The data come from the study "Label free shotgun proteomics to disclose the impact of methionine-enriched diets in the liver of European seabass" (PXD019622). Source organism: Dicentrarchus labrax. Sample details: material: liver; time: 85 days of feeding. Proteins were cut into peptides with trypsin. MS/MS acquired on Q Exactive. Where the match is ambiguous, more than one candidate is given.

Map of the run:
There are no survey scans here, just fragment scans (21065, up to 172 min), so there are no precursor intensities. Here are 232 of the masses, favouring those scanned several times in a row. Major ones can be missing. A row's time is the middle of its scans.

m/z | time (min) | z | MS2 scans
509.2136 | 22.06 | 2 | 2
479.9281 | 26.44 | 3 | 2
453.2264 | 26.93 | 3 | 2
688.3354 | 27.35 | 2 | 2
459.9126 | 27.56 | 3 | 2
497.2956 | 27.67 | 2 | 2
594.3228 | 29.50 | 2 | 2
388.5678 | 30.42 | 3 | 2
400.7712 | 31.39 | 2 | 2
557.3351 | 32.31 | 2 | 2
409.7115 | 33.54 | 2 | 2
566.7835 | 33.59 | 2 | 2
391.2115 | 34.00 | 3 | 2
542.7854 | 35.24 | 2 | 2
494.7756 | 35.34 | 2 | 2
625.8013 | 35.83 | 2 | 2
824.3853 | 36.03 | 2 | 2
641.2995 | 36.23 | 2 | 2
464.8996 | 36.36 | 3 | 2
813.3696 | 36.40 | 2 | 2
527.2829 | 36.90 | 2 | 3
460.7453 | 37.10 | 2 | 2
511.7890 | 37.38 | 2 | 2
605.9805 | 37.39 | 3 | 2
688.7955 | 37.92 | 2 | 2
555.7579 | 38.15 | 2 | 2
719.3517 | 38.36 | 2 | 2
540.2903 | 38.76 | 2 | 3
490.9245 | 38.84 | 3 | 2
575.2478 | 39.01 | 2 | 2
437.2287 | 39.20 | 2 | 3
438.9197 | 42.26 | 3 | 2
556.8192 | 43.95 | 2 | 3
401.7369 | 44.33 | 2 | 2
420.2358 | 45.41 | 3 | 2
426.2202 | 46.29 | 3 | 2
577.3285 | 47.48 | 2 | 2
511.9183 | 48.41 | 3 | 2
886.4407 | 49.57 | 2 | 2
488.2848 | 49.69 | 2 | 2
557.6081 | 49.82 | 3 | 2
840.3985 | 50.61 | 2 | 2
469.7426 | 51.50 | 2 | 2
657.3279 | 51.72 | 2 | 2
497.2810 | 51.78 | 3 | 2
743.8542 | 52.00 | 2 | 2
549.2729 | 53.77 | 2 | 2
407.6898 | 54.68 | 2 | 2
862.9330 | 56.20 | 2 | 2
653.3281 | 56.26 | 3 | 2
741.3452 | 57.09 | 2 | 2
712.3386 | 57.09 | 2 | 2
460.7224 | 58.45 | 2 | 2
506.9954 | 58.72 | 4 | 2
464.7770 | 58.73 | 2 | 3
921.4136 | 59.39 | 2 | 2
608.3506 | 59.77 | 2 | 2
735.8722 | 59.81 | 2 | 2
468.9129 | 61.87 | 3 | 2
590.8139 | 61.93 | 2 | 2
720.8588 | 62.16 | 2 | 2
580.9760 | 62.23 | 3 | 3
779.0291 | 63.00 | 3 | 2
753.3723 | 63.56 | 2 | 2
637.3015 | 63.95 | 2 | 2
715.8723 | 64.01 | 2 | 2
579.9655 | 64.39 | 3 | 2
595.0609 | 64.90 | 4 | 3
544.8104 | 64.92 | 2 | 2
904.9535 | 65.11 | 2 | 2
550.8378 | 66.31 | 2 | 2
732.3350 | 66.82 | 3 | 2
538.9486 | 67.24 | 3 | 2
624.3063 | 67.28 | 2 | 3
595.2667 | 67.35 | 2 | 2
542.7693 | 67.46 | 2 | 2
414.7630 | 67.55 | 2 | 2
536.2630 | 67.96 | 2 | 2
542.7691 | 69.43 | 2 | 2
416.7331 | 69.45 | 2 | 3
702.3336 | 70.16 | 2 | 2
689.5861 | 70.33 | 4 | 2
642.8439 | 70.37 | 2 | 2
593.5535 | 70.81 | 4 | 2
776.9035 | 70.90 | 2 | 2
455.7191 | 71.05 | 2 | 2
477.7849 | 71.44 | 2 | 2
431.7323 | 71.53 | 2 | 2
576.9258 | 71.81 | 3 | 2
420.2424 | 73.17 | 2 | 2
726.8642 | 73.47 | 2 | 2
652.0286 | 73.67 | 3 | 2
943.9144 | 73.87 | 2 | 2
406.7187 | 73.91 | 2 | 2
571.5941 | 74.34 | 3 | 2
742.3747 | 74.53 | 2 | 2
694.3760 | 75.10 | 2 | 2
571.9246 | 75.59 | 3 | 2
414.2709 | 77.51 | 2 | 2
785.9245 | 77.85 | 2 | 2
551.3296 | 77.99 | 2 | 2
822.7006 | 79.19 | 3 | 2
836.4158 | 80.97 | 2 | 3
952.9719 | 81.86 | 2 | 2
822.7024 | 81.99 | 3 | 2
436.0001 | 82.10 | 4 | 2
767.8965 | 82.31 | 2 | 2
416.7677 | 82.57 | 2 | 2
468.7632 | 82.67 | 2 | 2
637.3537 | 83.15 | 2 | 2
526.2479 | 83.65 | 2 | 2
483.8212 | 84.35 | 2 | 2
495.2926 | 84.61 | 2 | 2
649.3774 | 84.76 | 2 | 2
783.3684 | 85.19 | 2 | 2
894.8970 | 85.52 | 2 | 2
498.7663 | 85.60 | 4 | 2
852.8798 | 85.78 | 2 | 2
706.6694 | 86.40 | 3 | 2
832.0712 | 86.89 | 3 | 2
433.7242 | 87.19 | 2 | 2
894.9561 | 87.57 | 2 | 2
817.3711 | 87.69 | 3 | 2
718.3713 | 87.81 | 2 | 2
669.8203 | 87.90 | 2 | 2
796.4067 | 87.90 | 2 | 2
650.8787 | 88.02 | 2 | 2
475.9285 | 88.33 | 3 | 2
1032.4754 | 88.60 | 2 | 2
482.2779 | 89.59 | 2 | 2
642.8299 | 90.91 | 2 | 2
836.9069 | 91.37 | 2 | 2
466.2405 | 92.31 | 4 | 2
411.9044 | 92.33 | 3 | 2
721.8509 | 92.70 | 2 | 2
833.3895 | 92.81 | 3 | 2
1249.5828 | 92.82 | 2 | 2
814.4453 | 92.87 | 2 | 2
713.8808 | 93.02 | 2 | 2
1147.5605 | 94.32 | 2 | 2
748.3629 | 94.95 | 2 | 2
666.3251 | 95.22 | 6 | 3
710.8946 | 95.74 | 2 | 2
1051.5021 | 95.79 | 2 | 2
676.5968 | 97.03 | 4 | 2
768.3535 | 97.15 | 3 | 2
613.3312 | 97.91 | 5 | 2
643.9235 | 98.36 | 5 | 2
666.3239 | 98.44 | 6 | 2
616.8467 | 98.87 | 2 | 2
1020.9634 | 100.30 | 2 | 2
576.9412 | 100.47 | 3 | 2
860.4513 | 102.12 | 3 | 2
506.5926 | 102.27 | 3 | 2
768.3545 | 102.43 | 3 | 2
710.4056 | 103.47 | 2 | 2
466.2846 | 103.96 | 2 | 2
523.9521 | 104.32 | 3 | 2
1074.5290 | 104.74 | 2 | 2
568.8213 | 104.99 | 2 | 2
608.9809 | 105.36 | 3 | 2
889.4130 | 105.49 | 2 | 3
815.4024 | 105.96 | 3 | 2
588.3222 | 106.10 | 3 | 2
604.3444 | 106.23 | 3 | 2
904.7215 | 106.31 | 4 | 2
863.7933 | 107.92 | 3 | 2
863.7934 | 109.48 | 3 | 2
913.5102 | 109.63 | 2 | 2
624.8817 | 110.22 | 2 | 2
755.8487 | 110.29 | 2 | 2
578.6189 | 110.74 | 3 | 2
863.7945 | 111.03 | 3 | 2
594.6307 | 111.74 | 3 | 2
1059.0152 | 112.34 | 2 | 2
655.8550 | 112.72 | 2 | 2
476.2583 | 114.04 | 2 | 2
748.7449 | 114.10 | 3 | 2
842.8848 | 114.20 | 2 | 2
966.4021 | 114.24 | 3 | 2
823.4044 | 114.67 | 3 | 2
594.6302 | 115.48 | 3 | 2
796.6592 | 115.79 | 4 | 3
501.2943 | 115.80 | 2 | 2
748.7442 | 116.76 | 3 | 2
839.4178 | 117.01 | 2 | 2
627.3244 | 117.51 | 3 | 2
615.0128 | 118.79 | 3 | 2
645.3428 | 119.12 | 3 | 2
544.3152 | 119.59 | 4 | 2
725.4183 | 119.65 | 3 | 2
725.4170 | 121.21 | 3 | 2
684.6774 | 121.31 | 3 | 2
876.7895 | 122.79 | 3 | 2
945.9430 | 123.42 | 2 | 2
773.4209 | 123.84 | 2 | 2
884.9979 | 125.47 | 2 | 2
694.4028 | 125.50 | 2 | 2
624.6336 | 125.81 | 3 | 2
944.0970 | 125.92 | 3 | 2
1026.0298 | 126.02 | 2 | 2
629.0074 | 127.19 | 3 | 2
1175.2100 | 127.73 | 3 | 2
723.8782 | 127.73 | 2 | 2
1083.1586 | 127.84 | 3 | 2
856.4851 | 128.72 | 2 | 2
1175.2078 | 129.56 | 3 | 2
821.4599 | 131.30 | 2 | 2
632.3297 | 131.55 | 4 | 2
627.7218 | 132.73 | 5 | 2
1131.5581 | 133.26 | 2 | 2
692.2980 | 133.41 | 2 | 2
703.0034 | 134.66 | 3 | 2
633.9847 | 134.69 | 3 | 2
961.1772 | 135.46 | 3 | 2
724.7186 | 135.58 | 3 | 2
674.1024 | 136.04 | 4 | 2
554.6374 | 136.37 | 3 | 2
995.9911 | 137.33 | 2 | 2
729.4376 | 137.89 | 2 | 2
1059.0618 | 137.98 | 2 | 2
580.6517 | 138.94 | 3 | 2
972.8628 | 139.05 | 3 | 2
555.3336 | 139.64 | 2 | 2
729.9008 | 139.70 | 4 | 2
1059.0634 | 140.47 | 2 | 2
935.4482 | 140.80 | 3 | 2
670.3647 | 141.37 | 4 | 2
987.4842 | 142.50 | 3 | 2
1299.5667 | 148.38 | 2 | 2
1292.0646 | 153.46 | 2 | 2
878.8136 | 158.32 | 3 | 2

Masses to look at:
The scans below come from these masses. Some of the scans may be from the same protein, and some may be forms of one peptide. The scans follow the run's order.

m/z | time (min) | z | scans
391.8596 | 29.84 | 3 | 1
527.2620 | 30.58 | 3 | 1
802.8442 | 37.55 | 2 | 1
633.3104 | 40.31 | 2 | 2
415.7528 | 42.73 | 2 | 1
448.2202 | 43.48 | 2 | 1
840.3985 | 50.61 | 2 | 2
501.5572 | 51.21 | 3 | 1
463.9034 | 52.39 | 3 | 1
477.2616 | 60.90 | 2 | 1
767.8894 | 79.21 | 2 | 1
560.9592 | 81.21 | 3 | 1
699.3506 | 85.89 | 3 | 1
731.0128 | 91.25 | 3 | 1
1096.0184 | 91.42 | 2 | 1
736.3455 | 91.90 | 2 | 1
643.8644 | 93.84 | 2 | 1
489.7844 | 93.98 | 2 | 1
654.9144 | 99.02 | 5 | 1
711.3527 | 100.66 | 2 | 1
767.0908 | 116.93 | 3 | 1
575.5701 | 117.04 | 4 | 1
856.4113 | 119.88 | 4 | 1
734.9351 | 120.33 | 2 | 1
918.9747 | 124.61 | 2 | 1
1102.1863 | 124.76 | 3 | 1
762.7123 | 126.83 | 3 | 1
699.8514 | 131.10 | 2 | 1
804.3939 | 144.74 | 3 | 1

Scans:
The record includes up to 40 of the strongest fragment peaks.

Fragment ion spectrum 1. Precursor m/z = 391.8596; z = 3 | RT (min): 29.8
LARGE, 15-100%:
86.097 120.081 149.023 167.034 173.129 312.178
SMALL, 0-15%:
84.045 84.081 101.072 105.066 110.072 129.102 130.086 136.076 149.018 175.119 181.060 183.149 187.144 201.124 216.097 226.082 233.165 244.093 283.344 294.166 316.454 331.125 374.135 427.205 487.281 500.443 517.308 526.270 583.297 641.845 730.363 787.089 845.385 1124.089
Best hit: LSQDFGVDHR - confident
Peaks accounted for:
84.045	Q-NH3 immonium
86.097	L/I immonium
101.072	Q immonium
110.072	H immonium
120.081	F immonium
173.129	a2
175.119	y1
201.124	b2
216.097	int SQ
244.093	int QD
294.166	y2-H2O
312.178	y2
331.125	int SQD
427.205	y3
526.270	y4
583.297	y5
730.363	y6
845.385	y7

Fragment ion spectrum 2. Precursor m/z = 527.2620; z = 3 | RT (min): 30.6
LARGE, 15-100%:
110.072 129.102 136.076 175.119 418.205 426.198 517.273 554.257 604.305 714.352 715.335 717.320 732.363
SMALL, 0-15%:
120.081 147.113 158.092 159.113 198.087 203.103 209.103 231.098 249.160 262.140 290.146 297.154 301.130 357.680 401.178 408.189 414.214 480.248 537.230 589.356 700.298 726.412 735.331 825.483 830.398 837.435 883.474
Best hit: EGKEQYLQSVQDR - confident
Peaks accounted for:
136.076	Y immonium
158.092	y1-NH3
175.119	y1
290.146	y2
297.154	b3-H2O
357.680	y6-H2O²⁺
401.178	y3-NH3
418.205	y3
426.198	b4-H2O
517.273	y4
554.257	b5-H2O
604.305	y5
714.352	y6-H2O
715.335	y6-NH3
717.320	b6-H2O
732.363	y6
735.331	b6
830.398	b7-H2O

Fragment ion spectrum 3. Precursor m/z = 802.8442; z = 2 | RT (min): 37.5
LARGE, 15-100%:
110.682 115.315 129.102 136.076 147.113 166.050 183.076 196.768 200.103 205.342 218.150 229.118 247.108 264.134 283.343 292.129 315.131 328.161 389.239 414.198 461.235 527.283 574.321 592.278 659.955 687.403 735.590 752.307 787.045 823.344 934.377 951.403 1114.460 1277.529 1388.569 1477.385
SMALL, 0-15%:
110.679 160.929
Best hit: AQQYYQAC[+57.0215]MNEAK - confident
Peaks accounted for:
129.102	y1-H2O
136.076	Y immonium
147.113	y1
183.076	b2-NH3
200.103	b2
218.150	y2
264.134	int QY-CO
292.129	int QY
315.131	int NEA
328.161	b3
461.235	y4
592.278	y5
752.307	y6
823.344	y7
934.377	y8-NH3
951.403	y8
1114.460	y9
1277.529	y10
1388.569	y11-NH3

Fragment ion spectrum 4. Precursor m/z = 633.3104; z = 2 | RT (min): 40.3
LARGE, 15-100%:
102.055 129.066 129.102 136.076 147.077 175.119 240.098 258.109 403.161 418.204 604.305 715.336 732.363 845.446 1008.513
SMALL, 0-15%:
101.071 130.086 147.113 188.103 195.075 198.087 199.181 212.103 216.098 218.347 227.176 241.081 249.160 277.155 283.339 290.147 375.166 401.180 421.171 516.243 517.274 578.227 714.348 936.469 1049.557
Against scan 2, this peptide measures about 314.16 Da lighter. Shared peaks include scan 2's y1, y2, y3, y4, y5 and y6. Shifted by that mass: that scan's b6 to 421.171 (b3 here).
Best hit: EQYLQSVQDR - confident
Peaks accounted for:
101.071	Q immonium
102.055	a1
136.076	Y immonium
175.119	y1
188.103	int QS-CO
198.087	int QS-H2O
216.098	int QS
240.098	b2-H2O
241.081	b2-NH3
249.160	int YL-CO
258.109	b2
277.155	int YL
290.147	y2
401.180	y3-NH3
403.161	b3-H2O
418.204	y3
421.171	b3
516.243	b4-H2O
517.274	y4
604.305	y5
714.348	y6-H2O
715.336	y6-NH3
732.363	y6
845.446	y7
1008.513	y8

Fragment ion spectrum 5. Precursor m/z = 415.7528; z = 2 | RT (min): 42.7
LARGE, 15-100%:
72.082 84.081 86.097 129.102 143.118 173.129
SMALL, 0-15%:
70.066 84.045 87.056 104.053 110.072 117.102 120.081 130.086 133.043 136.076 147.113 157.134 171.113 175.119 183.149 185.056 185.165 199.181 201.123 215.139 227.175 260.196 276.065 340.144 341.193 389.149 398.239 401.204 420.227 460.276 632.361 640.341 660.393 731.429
Best hit: VASLEALK - confident
Peaks accounted for:
72.082	V immonium
84.045	E-H2O immonium
84.081	K-NH3 immonium
86.097	L/I immonium
129.102	y1-H2O
130.086	y1-NH3
143.118	a2
147.113	y1
171.113	b2
173.129	int SL-CO
201.123	int SL
260.196	y2
401.204	int ASLE
460.276	y4
660.393	y6
731.429	y7

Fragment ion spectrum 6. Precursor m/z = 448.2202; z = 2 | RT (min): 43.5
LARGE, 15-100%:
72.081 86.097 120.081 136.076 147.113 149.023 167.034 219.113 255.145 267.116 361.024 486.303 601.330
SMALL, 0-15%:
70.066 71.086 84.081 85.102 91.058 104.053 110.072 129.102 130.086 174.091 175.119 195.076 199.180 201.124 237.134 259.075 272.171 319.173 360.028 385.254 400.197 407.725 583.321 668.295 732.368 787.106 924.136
Best hit: YMDTLPR - confident
Peaks accounted for:
70.066	P immonium
86.097	L/I immonium
104.053	M immonium
136.076	Y immonium
175.119	y1
255.145	y2-NH3
267.116	a2
272.171	y2
385.254	y3
486.303	y4
583.321	y5-H2O
601.330	y5
732.368	y6

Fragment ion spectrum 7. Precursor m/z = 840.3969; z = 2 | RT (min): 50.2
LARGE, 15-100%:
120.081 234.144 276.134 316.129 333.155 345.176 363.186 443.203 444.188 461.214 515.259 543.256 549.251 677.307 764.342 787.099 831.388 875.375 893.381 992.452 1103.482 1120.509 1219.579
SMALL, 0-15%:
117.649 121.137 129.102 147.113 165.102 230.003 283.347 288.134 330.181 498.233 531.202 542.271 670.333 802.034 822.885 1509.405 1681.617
Best hit: QGFQVQVESGAGEESK - confident
Peaks accounted for:
120.081	F immonium
129.102	y1-H2O
147.113	y1
234.144	y2
276.134	int FQ
316.129	b3-NH3
333.155	b3
345.176	y3-H2O
363.186	y3
443.203	b4-H2O
444.188	b4-NH3
461.214	b4
542.271	b5-H2O
543.256	b5-NH3
549.251	y5
670.333	b6-H2O
677.307	y7
764.342	y8
831.388	p-H2O²⁺
875.375	y9-H2O
893.381	y9
992.452	y10
1103.482	y11-NH3
1120.509	y11
1219.579	y12

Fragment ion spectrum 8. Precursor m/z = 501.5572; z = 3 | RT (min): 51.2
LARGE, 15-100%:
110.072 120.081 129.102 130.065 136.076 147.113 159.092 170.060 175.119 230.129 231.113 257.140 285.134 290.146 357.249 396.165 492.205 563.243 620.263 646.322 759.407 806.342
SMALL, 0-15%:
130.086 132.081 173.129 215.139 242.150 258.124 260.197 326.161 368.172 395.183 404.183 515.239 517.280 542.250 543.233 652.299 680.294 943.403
Best hit: QFHFHWGASDDR - confident
Peaks accounted for:
110.072	H immonium
120.081	F immonium
159.092	W immonium
175.119	y1
257.140	int FH-CO
258.124	b2-H2O
285.134	int FH
290.146	y2
395.183	b3-H2O
396.165	b3-NH3
492.205	y4
542.250	b4-H2O
543.233	b4-NH3
563.243	y5
620.263	y6
680.294	b5-NH3
806.342	y7
943.403	y8

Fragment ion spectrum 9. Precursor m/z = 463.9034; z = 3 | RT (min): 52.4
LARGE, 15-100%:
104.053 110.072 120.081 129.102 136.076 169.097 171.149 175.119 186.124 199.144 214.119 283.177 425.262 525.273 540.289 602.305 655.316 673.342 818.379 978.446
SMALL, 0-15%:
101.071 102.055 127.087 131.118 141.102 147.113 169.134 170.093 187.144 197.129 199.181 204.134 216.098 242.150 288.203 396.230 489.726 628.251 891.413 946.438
Best hit: VVNVSSMAHNFGK - confident
Peaks accounted for:
104.053	M immonium
110.072	H immonium
120.081	F immonium
129.102	y1-H2O
147.113	y1
171.149	a2
186.124	y2-H2O
199.144	b2
204.134	y2
489.726	y9²⁺
602.305	y5
673.342	y6
891.413	y8
978.446	y9

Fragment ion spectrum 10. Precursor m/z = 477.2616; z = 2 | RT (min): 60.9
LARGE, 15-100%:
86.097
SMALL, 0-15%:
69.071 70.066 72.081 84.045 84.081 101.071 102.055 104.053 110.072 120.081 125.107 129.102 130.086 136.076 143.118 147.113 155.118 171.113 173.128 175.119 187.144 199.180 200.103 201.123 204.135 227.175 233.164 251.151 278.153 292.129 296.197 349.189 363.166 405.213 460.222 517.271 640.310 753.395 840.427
Best hit: LSIYQAMK - possible / ISIYQAMK - possible
Peaks accounted for, taking the likeliest candidate:
84.045	Q-NH3 immonium
84.081	K-NH3 immonium
86.097	L/I immonium
101.071	Q immonium
104.053	M immonium
129.102	y1-H2O
130.086	y1-NH3
136.076	Y immonium
147.113	y1
173.128	a2
200.103	int QA
201.123	b2
278.153	y2
292.129	int YQ
296.197	b3-H2O
349.189	y3
363.166	int YQA
405.213	int IYQ
460.222	y4-NH3
640.310	y5
753.395	y6
840.427	y7

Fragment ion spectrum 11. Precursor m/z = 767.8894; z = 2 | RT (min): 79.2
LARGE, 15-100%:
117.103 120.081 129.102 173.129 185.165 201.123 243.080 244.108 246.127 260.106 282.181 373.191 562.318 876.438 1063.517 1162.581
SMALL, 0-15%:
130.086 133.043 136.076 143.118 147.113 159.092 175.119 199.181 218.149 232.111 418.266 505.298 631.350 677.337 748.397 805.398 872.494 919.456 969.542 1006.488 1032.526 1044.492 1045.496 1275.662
Best hit: VC[+57.0215]IVGSGNWGSSIAK - confident
Peaks accounted for:
129.102	y1-H2O
130.086	y1-NH3
133.043	C(cam) immonium
147.113	y1
159.092	W immonium
201.123	y2-NH3
218.149	y2
232.111	a2
260.106	b2
373.191	b3
418.266	y4
505.298	y5
562.318	y6
748.397	y7
919.456	y9
1006.488	y10
1045.496	y11-H2O
1063.517	y11
1162.581	y12
1275.662	y13
Further peaks fit a co-eluting peptide: GWEEGVAQMSVGQR [z=2] - y1 175.119, b2 244.108, y6 677.337, y7 805.398, y8 876.438, y10 1032.526

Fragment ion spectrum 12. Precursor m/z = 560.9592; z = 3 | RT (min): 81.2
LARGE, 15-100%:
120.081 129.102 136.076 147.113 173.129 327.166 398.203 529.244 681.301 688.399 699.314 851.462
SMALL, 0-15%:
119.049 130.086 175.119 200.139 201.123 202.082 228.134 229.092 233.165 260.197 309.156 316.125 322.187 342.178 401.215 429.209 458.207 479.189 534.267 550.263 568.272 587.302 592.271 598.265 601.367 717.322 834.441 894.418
Best hit: MPTQASTLYSNNILK - confident
Peaks accounted for:
129.102	y1-H2O
130.086	y1-NH3
136.076	Y immonium
147.113	y1
200.139	int NI-CO
202.082	int SN
228.134	int NI
229.092	int NN
260.197	y2
309.156	int PTQ-H2O
316.125	int SNN
327.166	int PTQ
342.178	int NNI
398.203	int PTQA
429.209	int SNNI
458.207	b4
479.189	int YSNN
529.244	b5
598.265	b6-H2O
601.367	y5
688.399	y6
699.314	b7-H2O
717.322	b7
834.441	y7-NH3
851.462	y7

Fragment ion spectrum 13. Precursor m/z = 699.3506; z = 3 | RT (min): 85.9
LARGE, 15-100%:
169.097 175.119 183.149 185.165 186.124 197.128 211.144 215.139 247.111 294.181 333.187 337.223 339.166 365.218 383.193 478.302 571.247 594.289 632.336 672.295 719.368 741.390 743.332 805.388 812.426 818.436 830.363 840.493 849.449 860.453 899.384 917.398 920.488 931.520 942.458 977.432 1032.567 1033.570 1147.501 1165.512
Best hit: RDSPDTASSFTLVSSELQR - probable
Peaks accounted for:
175.119	y1
571.247	b5
632.336	y5
672.295	b6
719.368	y6
743.332	b7
818.436	y7
830.363	b8
899.384	b9-H2O
917.398	b9
931.520	y8
1032.567	y9
1147.501	b11-H2O
1165.512	b11

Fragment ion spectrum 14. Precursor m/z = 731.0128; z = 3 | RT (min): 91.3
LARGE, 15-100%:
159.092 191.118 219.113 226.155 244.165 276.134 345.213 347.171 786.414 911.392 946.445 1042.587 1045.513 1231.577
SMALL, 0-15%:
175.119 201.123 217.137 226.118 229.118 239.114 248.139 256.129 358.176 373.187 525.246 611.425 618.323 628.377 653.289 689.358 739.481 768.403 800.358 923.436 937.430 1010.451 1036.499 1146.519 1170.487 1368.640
Best hit: AFQFVETHGEVC[+57.0215]PASWTPK - confident
Peaks accounted for:
159.092	W immonium
191.118	a2
201.123	int VE-CO
219.113	b2
226.155	y2-H2O
229.118	int VE
239.114	int TH
244.165	y2
248.139	int FQ-CO
256.129	int PAS
276.134	int FQ
345.213	y3
347.171	b3
618.323	y5
689.358	y6
768.403	y7-H2O
786.414	y7
946.445	y8
1045.513	y9
1146.519	b10
1231.577	y11
1368.640	y12

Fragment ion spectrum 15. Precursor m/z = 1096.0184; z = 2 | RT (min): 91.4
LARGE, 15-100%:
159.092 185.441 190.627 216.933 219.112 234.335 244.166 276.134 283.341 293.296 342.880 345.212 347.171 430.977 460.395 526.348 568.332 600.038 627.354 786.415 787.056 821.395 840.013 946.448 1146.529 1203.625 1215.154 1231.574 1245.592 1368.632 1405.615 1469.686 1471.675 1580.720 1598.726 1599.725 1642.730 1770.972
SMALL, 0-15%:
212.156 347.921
Same neutral mass as scan 14, at another charge and at about the same time. Shared peaks include scan 14's b3, b10, y2, y3, y7, y8, y11 and y12.
Best hit: AFQFVETHGEVC[+57.0215]PASWTPK - confident
Peaks accounted for:
159.092	W immonium
219.112	b2
244.166	y2
276.134	int FQ
345.212	y3
347.171	b3
786.415	y7
946.448	y8
1146.529	b10
1231.574	y11
1245.592	b11
1368.632	y12
1405.615	b12
1469.686	y13
1580.720	y14-H2O
1598.726	y14
1599.725	y14 M+1
1642.730	b15-H2O

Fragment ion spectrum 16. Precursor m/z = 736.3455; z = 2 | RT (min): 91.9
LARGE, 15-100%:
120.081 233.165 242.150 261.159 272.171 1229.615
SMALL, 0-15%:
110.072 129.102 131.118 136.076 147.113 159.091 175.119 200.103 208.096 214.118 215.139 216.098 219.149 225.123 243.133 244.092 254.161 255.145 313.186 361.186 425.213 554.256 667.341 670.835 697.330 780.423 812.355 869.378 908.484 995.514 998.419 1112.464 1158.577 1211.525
Best hit: IFVNEGDFYDPR - confident
Peaks accounted for:
120.081	F immonium
136.076	Y immonium
175.119	y1
214.118	int VN
216.098	int NE-CO
233.165	a2
244.092	int NE
254.161	y2-H2O
255.145	y2-NH3
261.159	b2
272.171	y2
361.186	int FVN
697.330	y5
812.355	y6
869.378	y7
998.419	y8
1112.464	y9
1211.525	y10
Further peaks fit a co-eluting peptide: IQAYSQLLESYR [z=2] - b2 242.150, b3 313.186, y3 425.213, y4 554.256, y5 667.341, y6 780.423, y7 908.484, y8 995.514, y9 1158.577, y10 1229.615

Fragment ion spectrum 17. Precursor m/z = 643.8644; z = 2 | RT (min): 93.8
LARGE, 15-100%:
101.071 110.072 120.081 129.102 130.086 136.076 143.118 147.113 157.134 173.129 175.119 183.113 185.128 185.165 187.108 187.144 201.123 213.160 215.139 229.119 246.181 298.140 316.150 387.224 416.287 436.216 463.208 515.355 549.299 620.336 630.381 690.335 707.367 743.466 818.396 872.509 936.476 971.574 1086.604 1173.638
Best hit: ISDVELDVGLVK - confident
Peaks accounted for:
129.102	y1-H2O
130.086	y1-NH3
147.113	y1
173.129	a2
183.113	b2-H2O
185.165	int LV-CO
201.123	b2
213.160	int LV
229.119	int VE
246.181	y2
298.140	b3-H2O
316.150	b3
416.287	y4
515.355	y5
630.381	y6
743.466	y7
872.509	y8
971.574	y9
1086.604	y10
1173.638	y11

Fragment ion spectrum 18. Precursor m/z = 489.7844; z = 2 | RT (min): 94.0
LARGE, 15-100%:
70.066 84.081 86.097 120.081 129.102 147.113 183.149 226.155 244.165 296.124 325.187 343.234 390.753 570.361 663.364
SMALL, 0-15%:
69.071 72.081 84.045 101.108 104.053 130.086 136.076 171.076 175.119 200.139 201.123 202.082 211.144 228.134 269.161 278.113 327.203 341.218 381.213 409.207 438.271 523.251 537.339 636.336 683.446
Best hit: [-17.0265]-QSPINIVPK - confident
Peaks accounted for:
70.066	P immonium
72.081	V immonium
84.045	a1
84.081	K-NH3 immonium
86.097	L/I immonium
101.108	K immonium
129.102	y1-H2O
130.086	y1-NH3
147.113	y1
171.076	a2
183.149	int PI-CO
200.139	int IN-CO
211.144	int PI
226.155	y2-H2O
228.134	int IN
244.165	y2
278.113	b3-H2O
296.124	b3
325.187	int PIN
327.203	int NIV
341.218	int INI
343.234	y3
381.213	a4
390.753	y7²⁺
409.207	b4
438.271	int PINI
523.251	b5
537.339	int PINIV
570.361	y5
636.336	b6
683.446	y6

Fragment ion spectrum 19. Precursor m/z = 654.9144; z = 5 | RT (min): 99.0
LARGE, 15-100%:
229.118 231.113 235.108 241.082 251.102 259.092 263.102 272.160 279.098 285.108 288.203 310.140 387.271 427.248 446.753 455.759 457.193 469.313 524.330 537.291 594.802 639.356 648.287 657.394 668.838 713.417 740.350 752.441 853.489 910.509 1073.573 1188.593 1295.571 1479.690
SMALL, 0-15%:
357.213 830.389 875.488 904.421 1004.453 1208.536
Best hit: AISPDKEYFHYQPTEEFDYGTIDHVIR - probable
Peaks accounted for:
229.118	int ID
235.108	int FD-CO
241.082	int EE-H2O
251.102	int DY-CO
259.092	int EE
263.102	int FD
272.160	b3
279.098	int DY
288.203	y2
387.271	y3
427.248	y7²⁺
446.753	y8-H2O²⁺
455.759	y8²⁺
457.193	int PTEE
524.330	y4
537.291	y9²⁺
594.802	y10²⁺
639.356	y5
740.350	b12²⁺
752.441	y6
830.389	b14-H2O²⁺
853.489	y7
910.509	y8
1073.573	y9
1188.593	y10
1479.690	b12

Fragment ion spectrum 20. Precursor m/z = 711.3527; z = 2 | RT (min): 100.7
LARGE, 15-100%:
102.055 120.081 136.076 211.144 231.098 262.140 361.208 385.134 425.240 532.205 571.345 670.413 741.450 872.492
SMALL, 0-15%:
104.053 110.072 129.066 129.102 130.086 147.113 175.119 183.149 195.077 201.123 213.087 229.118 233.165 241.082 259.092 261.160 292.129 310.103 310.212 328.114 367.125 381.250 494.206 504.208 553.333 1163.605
Best hit: EESGFMAVPLVDK - confident
Peaks accounted for:
102.055	a1
104.053	M immonium
120.081	F immonium
129.102	y1-H2O
130.086	y1-NH3
147.113	y1
183.149	int PL-CO
211.144	int PL
231.098	a2
241.082	b2-H2O
259.092	b2
262.140	y2
292.129	int SGF
310.212	int VPL
328.114	b3-H2O
361.208	y3
381.250	int AVPL
385.134	b4-H2O
425.240	int PLVD
532.205	b5-H2O
553.333	y5-H2O
571.345	y5
670.413	y6
741.450	y7
872.492	y8
1163.605	y11

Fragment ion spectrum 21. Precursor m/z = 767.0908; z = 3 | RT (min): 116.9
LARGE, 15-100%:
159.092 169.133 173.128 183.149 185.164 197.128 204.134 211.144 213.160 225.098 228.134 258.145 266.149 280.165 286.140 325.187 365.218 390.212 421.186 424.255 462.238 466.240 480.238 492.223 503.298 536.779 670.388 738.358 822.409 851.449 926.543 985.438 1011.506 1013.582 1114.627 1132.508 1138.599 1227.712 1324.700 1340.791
Best hit: HSLQENLHLITSPVQVIWGK - confident
Peaks accounted for:
159.092	W immonium
169.133	int PV-CO
185.164	int VI-CO
197.128	int PV
204.134	y2
213.160	int VI
225.098	b2
228.134	int NL
286.140	int TSP
325.187	int PVQ
390.212	y3
424.255	int PVQV
466.240	b4
480.238	b8²⁺
503.298	y4
536.779	b9²⁺
822.409	b7
926.543	y8
1013.582	y9
1114.627	y10
1227.712	y11
1340.791	y12

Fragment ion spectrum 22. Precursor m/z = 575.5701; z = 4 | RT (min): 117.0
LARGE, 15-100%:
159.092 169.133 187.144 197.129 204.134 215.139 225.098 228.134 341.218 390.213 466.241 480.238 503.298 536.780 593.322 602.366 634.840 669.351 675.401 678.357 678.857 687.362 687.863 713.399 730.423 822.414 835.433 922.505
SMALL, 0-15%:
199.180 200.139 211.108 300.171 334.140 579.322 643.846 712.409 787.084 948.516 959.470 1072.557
The same neutral mass as scan 21, at another charge and at about the same time. Shared peaks include scan 21's b2, b4, b7, b8²⁺, b9²⁺, y2, y3 and y4.
Best hit: HSLQENLHLITSPVQVIWGK - confident
Peaks accounted for:
159.092	W immonium
169.133	int PV-CO
187.144	int IT-CO
197.129	int PV
200.139	int NL-CO
204.134	y2
215.139	int IT
225.098	b2
228.134	int NL
300.171	int IW
341.218	int QVI
390.213	y3
466.241	b4
480.238	b8²⁺
503.298	y4
536.780	b9²⁺
593.322	b10²⁺
602.366	y5
634.840	b11-H2O²⁺
643.846	b11²⁺
678.357	b12-H2O²⁺
678.857	b12-H2O²⁺ M+1
687.362	b12²⁺
687.863	b12²⁺ M+1
713.399	y6-NH3
730.423	y6
822.414	b7
959.470	b8
1072.557	b9

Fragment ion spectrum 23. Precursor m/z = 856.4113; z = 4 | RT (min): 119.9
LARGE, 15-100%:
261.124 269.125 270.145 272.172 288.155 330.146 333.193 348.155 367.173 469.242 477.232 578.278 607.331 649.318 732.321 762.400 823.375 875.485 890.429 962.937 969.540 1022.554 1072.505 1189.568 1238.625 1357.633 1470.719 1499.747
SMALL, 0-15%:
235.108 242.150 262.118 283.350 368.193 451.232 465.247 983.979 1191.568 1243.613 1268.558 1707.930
Best hit: ASHAVDAHTAEVNC[+57.0215]LSFNPYSEFILATGSADK - probable
Peaks accounted for:
330.146	int PYS-H2O
348.155	int PYS
367.173	b4
477.232	y5
578.278	y6
649.318	y7
732.321	b14²⁺
762.400	y8
823.375	b16-H2O²⁺
875.485	y9
962.937	b18²⁺
1022.554	y10
1189.568	b12
1238.625	y12

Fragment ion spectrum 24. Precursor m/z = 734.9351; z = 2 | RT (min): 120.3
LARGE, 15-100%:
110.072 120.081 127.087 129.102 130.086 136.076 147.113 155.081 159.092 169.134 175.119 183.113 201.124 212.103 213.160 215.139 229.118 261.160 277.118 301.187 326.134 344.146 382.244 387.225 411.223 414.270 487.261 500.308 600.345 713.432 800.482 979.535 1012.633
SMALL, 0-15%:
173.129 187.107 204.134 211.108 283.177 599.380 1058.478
Best hit: EVDIVITTALIPGK - confident
Peaks accounted for:
129.102	y1-H2O
130.086	y1-NH3
147.113	y1
187.107	y2-NH3
201.124	a2
204.134	y2
211.108	b2-H2O
229.118	b2
283.177	y3-H2O
301.187	y3
326.134	b3-H2O
344.146	b3
387.225	int ITTA
414.270	y4
800.482	y8
1012.633	y10

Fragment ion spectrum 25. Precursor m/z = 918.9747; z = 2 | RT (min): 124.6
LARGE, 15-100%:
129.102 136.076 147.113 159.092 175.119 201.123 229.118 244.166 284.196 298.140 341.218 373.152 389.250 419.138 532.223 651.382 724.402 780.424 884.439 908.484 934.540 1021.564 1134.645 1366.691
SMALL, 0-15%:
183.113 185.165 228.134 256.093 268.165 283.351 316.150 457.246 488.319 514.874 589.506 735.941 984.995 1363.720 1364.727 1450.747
Best hit: LDSASDNIIQEYVTLR - confident
Peaks accounted for:
136.076	Y immonium
175.119	y1
201.123	a2
228.134	int NI
229.118	b2
298.140	b3-H2O
316.150	b3
341.218	int NII
389.250	y3
488.319	y4
651.382	y5
780.424	y6
908.484	y7
1021.564	y8
1134.645	y9
1363.720	y11
1364.727	y11 M+1
1450.747	y12

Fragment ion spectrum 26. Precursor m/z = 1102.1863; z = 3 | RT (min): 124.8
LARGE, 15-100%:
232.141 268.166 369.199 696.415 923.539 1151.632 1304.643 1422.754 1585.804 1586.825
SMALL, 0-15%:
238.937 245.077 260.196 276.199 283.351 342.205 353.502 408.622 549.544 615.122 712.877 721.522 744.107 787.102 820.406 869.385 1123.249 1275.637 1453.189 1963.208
Best hit: ATLDEEDLVDSTSDDIYPSSPMQVTLLHGR - possible
Peaks accounted for:
232.141	y2
245.077	int DE
268.166	b3-H2O
369.199	y3
696.415	y6
869.385	b8-H2O
923.539	y8
1151.632	y10
1422.754	y13
1585.804	y14

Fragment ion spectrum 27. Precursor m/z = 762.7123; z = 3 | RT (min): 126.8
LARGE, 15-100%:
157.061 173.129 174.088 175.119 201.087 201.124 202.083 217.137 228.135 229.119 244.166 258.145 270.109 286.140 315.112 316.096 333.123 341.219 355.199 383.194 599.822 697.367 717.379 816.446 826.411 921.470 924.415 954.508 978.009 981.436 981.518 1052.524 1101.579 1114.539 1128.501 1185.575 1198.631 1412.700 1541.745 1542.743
Best hit: NSMISLVENLAC[+57.0215]KEPYYVR - confident
Peaks accounted for:
174.088	a2
175.119	y1
202.083	b2
315.112	b3-H2O
316.096	b3-NH3
333.123	b3
355.199	int KEP
697.367	y5
826.411	y6
954.508	y7
1114.539	y8
1185.575	y9
1412.700	y11
1541.745	y12
1542.743	y12 M+1

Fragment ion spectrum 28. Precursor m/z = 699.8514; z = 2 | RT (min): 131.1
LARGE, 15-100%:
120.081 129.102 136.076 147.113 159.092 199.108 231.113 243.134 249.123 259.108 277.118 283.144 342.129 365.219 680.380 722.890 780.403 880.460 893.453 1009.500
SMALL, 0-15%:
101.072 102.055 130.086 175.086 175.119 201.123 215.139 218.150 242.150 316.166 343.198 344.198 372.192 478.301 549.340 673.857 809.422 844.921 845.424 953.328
Best hit: EFIEAEMALFAK - confident
Peaks accounted for:
102.055	a1
120.081	F immonium
129.102	y1-H2O
130.086	y1-NH3
147.113	y1
201.123	y2-NH3
215.139	int IE-CO
218.150	y2
243.134	int IE
249.123	a2
259.108	b2-H2O
277.118	b2
316.166	int MAL
365.219	y3
372.192	b3-H2O
478.301	y4
549.340	y5
680.380	y6
809.422	y7
880.460	y8
1009.500	y9

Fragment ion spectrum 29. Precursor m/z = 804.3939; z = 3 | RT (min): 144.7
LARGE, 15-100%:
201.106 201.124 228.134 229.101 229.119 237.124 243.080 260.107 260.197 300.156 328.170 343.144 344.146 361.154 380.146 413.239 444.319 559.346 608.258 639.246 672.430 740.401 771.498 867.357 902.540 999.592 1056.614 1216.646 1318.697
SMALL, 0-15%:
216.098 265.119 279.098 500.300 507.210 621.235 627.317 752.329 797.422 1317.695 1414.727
Best hit: MQTYDIDLNTC[+57.0215]GPMVLDALIK - confident
Peaks accounted for:
201.106	int PM-CO
201.124	int DI-CO
216.098	int NT
228.134	int LN
229.101	int PM
229.119	int DI
237.124	int TY-CO
243.080	b2-NH3
260.107	b2
260.197	y2
265.119	int TY
279.098	int YD
300.156	int LDA
328.170	int PMV
343.144	b3-H2O
344.146	int DID
361.154	b3
380.146	int TYD
413.239	int LDAL
444.319	y4
500.300	y9²⁺
507.210	int YDID
559.346	y5
621.235	b5-H2O
627.317	int PMVLDA
639.246	b5
672.430	y6
752.329	b6
771.498	y7
867.357	b7
902.540	y8
999.592	y9
1056.614	y10
1216.646	y11
1317.695	y12
1318.697	y12 M+1

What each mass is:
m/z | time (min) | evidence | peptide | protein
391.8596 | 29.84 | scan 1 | LSQDFGVDHR | mlycd
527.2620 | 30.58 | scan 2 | EGKEQYLQSVQDR | sdhb
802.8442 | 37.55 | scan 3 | AQQYYQAC[+57.0215]MNEAK | ECE1
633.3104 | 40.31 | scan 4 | EQYLQSVQDR | sdhb
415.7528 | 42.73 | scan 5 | VASLEALK | Unconventional myosin-Id (A0A8C4ICI5)
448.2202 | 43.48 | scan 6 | YMDTLPR | Zgc:85777 (A0A8P4FYT5)
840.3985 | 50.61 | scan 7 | QGFQVQVESGAGEESK | NAD(P) transhydrogenase, mitochondrial (A0A8C4EZ45)
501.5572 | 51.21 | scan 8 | QFHFHWGASDDR | cahz
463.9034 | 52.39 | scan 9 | VVNVSSMAHNFGK | Dehydrogenase/reductase (SDR family) member 13b.1 (A0A8C4E8Y3)
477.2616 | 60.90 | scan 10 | LSIYQAMK (I or L uncertain) | plecb
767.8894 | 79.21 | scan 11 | VC[+57.0215]IVGSGNWGSSIAK | Glycerol-3-phosphate dehydrogenase [NAD(+)] (A0A8C4IU65)
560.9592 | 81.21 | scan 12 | MPTQASTLYSNNILK | NAD(P) transhydrogenase, mitochondrial (A0A8C4EZ45)
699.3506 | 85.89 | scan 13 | RDSPDTASSFTLVSSELQR | Unconventional myosin-Id (A0A8C4ICI5)
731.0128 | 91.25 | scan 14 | AFQFVETHGEVC[+57.0215]PASWTPK | Thioredoxin-dependent peroxide reductase, mitochondrial (A0A8C4GLM6)
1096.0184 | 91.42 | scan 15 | AFQFVETHGEVC[+57.0215]PASWTPK | Thioredoxin-dependent peroxide reductase, mitochondrial (A0A8C4GLM6)
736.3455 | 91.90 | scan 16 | IFVNEGDFYDPR | EMILIN-1 (A0A8C4HRE7)
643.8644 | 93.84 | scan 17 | ISDVELDVGLVK | EMILIN-1 (A0A8C4HRE7)
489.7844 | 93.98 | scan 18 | [-17.0265]-QSPINIVPK | cahz
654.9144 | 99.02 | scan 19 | AISPDKEYFHYQPTEEFDYGTIDHVIR | NAD(P) transhydrogenase, mitochondrial (A0A8C4EZ45)
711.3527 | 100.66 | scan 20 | EESGFMAVPLVDK | Arylformamidase (A0A8P4KL81)
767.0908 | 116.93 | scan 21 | HSLQENLHLITSPVQVIWGK | ABHD6
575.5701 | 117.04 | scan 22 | HSLQENLHLITSPVQVIWGK | ABHD6
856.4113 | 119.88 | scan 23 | ASHAVDAHTAEVNC[+57.0215]LSFNPYSEFILATGSADK | a variant or close relative of rbbp4
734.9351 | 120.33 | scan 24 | EVDIVITTALIPGK | NAD(P) transhydrogenase, mitochondrial (A0A8C4EZ45)
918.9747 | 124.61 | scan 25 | LDSASDNIIQEYVTLR | plecb
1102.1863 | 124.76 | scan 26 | ATLDEEDLVDSTSDDIYPSSPMQVTLLHGR (uncertain) | ECE1, if the peptide is right
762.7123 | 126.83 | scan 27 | NSMISLVENLAC[+57.0215]KEPYYVR | Unconventional myosin-Id (A0A8C4ICI5)
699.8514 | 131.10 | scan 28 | EFIEAEMALFAK | NAD(P) transhydrogenase, mitochondrial (A0A8C4EZ45)
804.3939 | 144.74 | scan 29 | MQTYDIDLNTC[+57.0215]GPMVLDALIK | sdhb

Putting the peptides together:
- Scans 2, 4 and 29: 3 peptides of Succinate dehydrogenase [ubiquinone] iron-sulfur subunit, mitochondrial (sdhb, A0A8C4EEV7). These scans cover residues 64-84 and 171-183 of its 287 residues.
- Scans 5, 13 and 27: 3 peptides of Unconventional myosin-Id (A0A8C4ICI5). These scans cover residues 570-588, 804-811 and 830-848 of its 979 residues.
- Scans 7, 12, 19, 24 and 28: 5 peptides of NAD(P) transhydrogenase, mitochondrial (A0A8C4EZ45). These scans cover residues 86-101, 296-307, 311-324, 381-395 and 399-425 of its 1085 residues.
- Scans 8 and 18: 2 peptides of Carbonic anhydrase (cahz, A0A8P4KG53). These scans cover residues 28-36 and 92-103 of its 260 residues.
- Scans 10 and 25: 2 peptides of Plectin b (plecb, A0A8C4DZ82). These scans cover residues 2452-2467 and 4500-4507 of its 5660 residues.
- Scans 16 and 17: 2 peptides of EMILIN-1 (LOC127351004, A0A8C4HRE7). These scans cover residues 462-473 and 1020-1031 of its 1139 residues.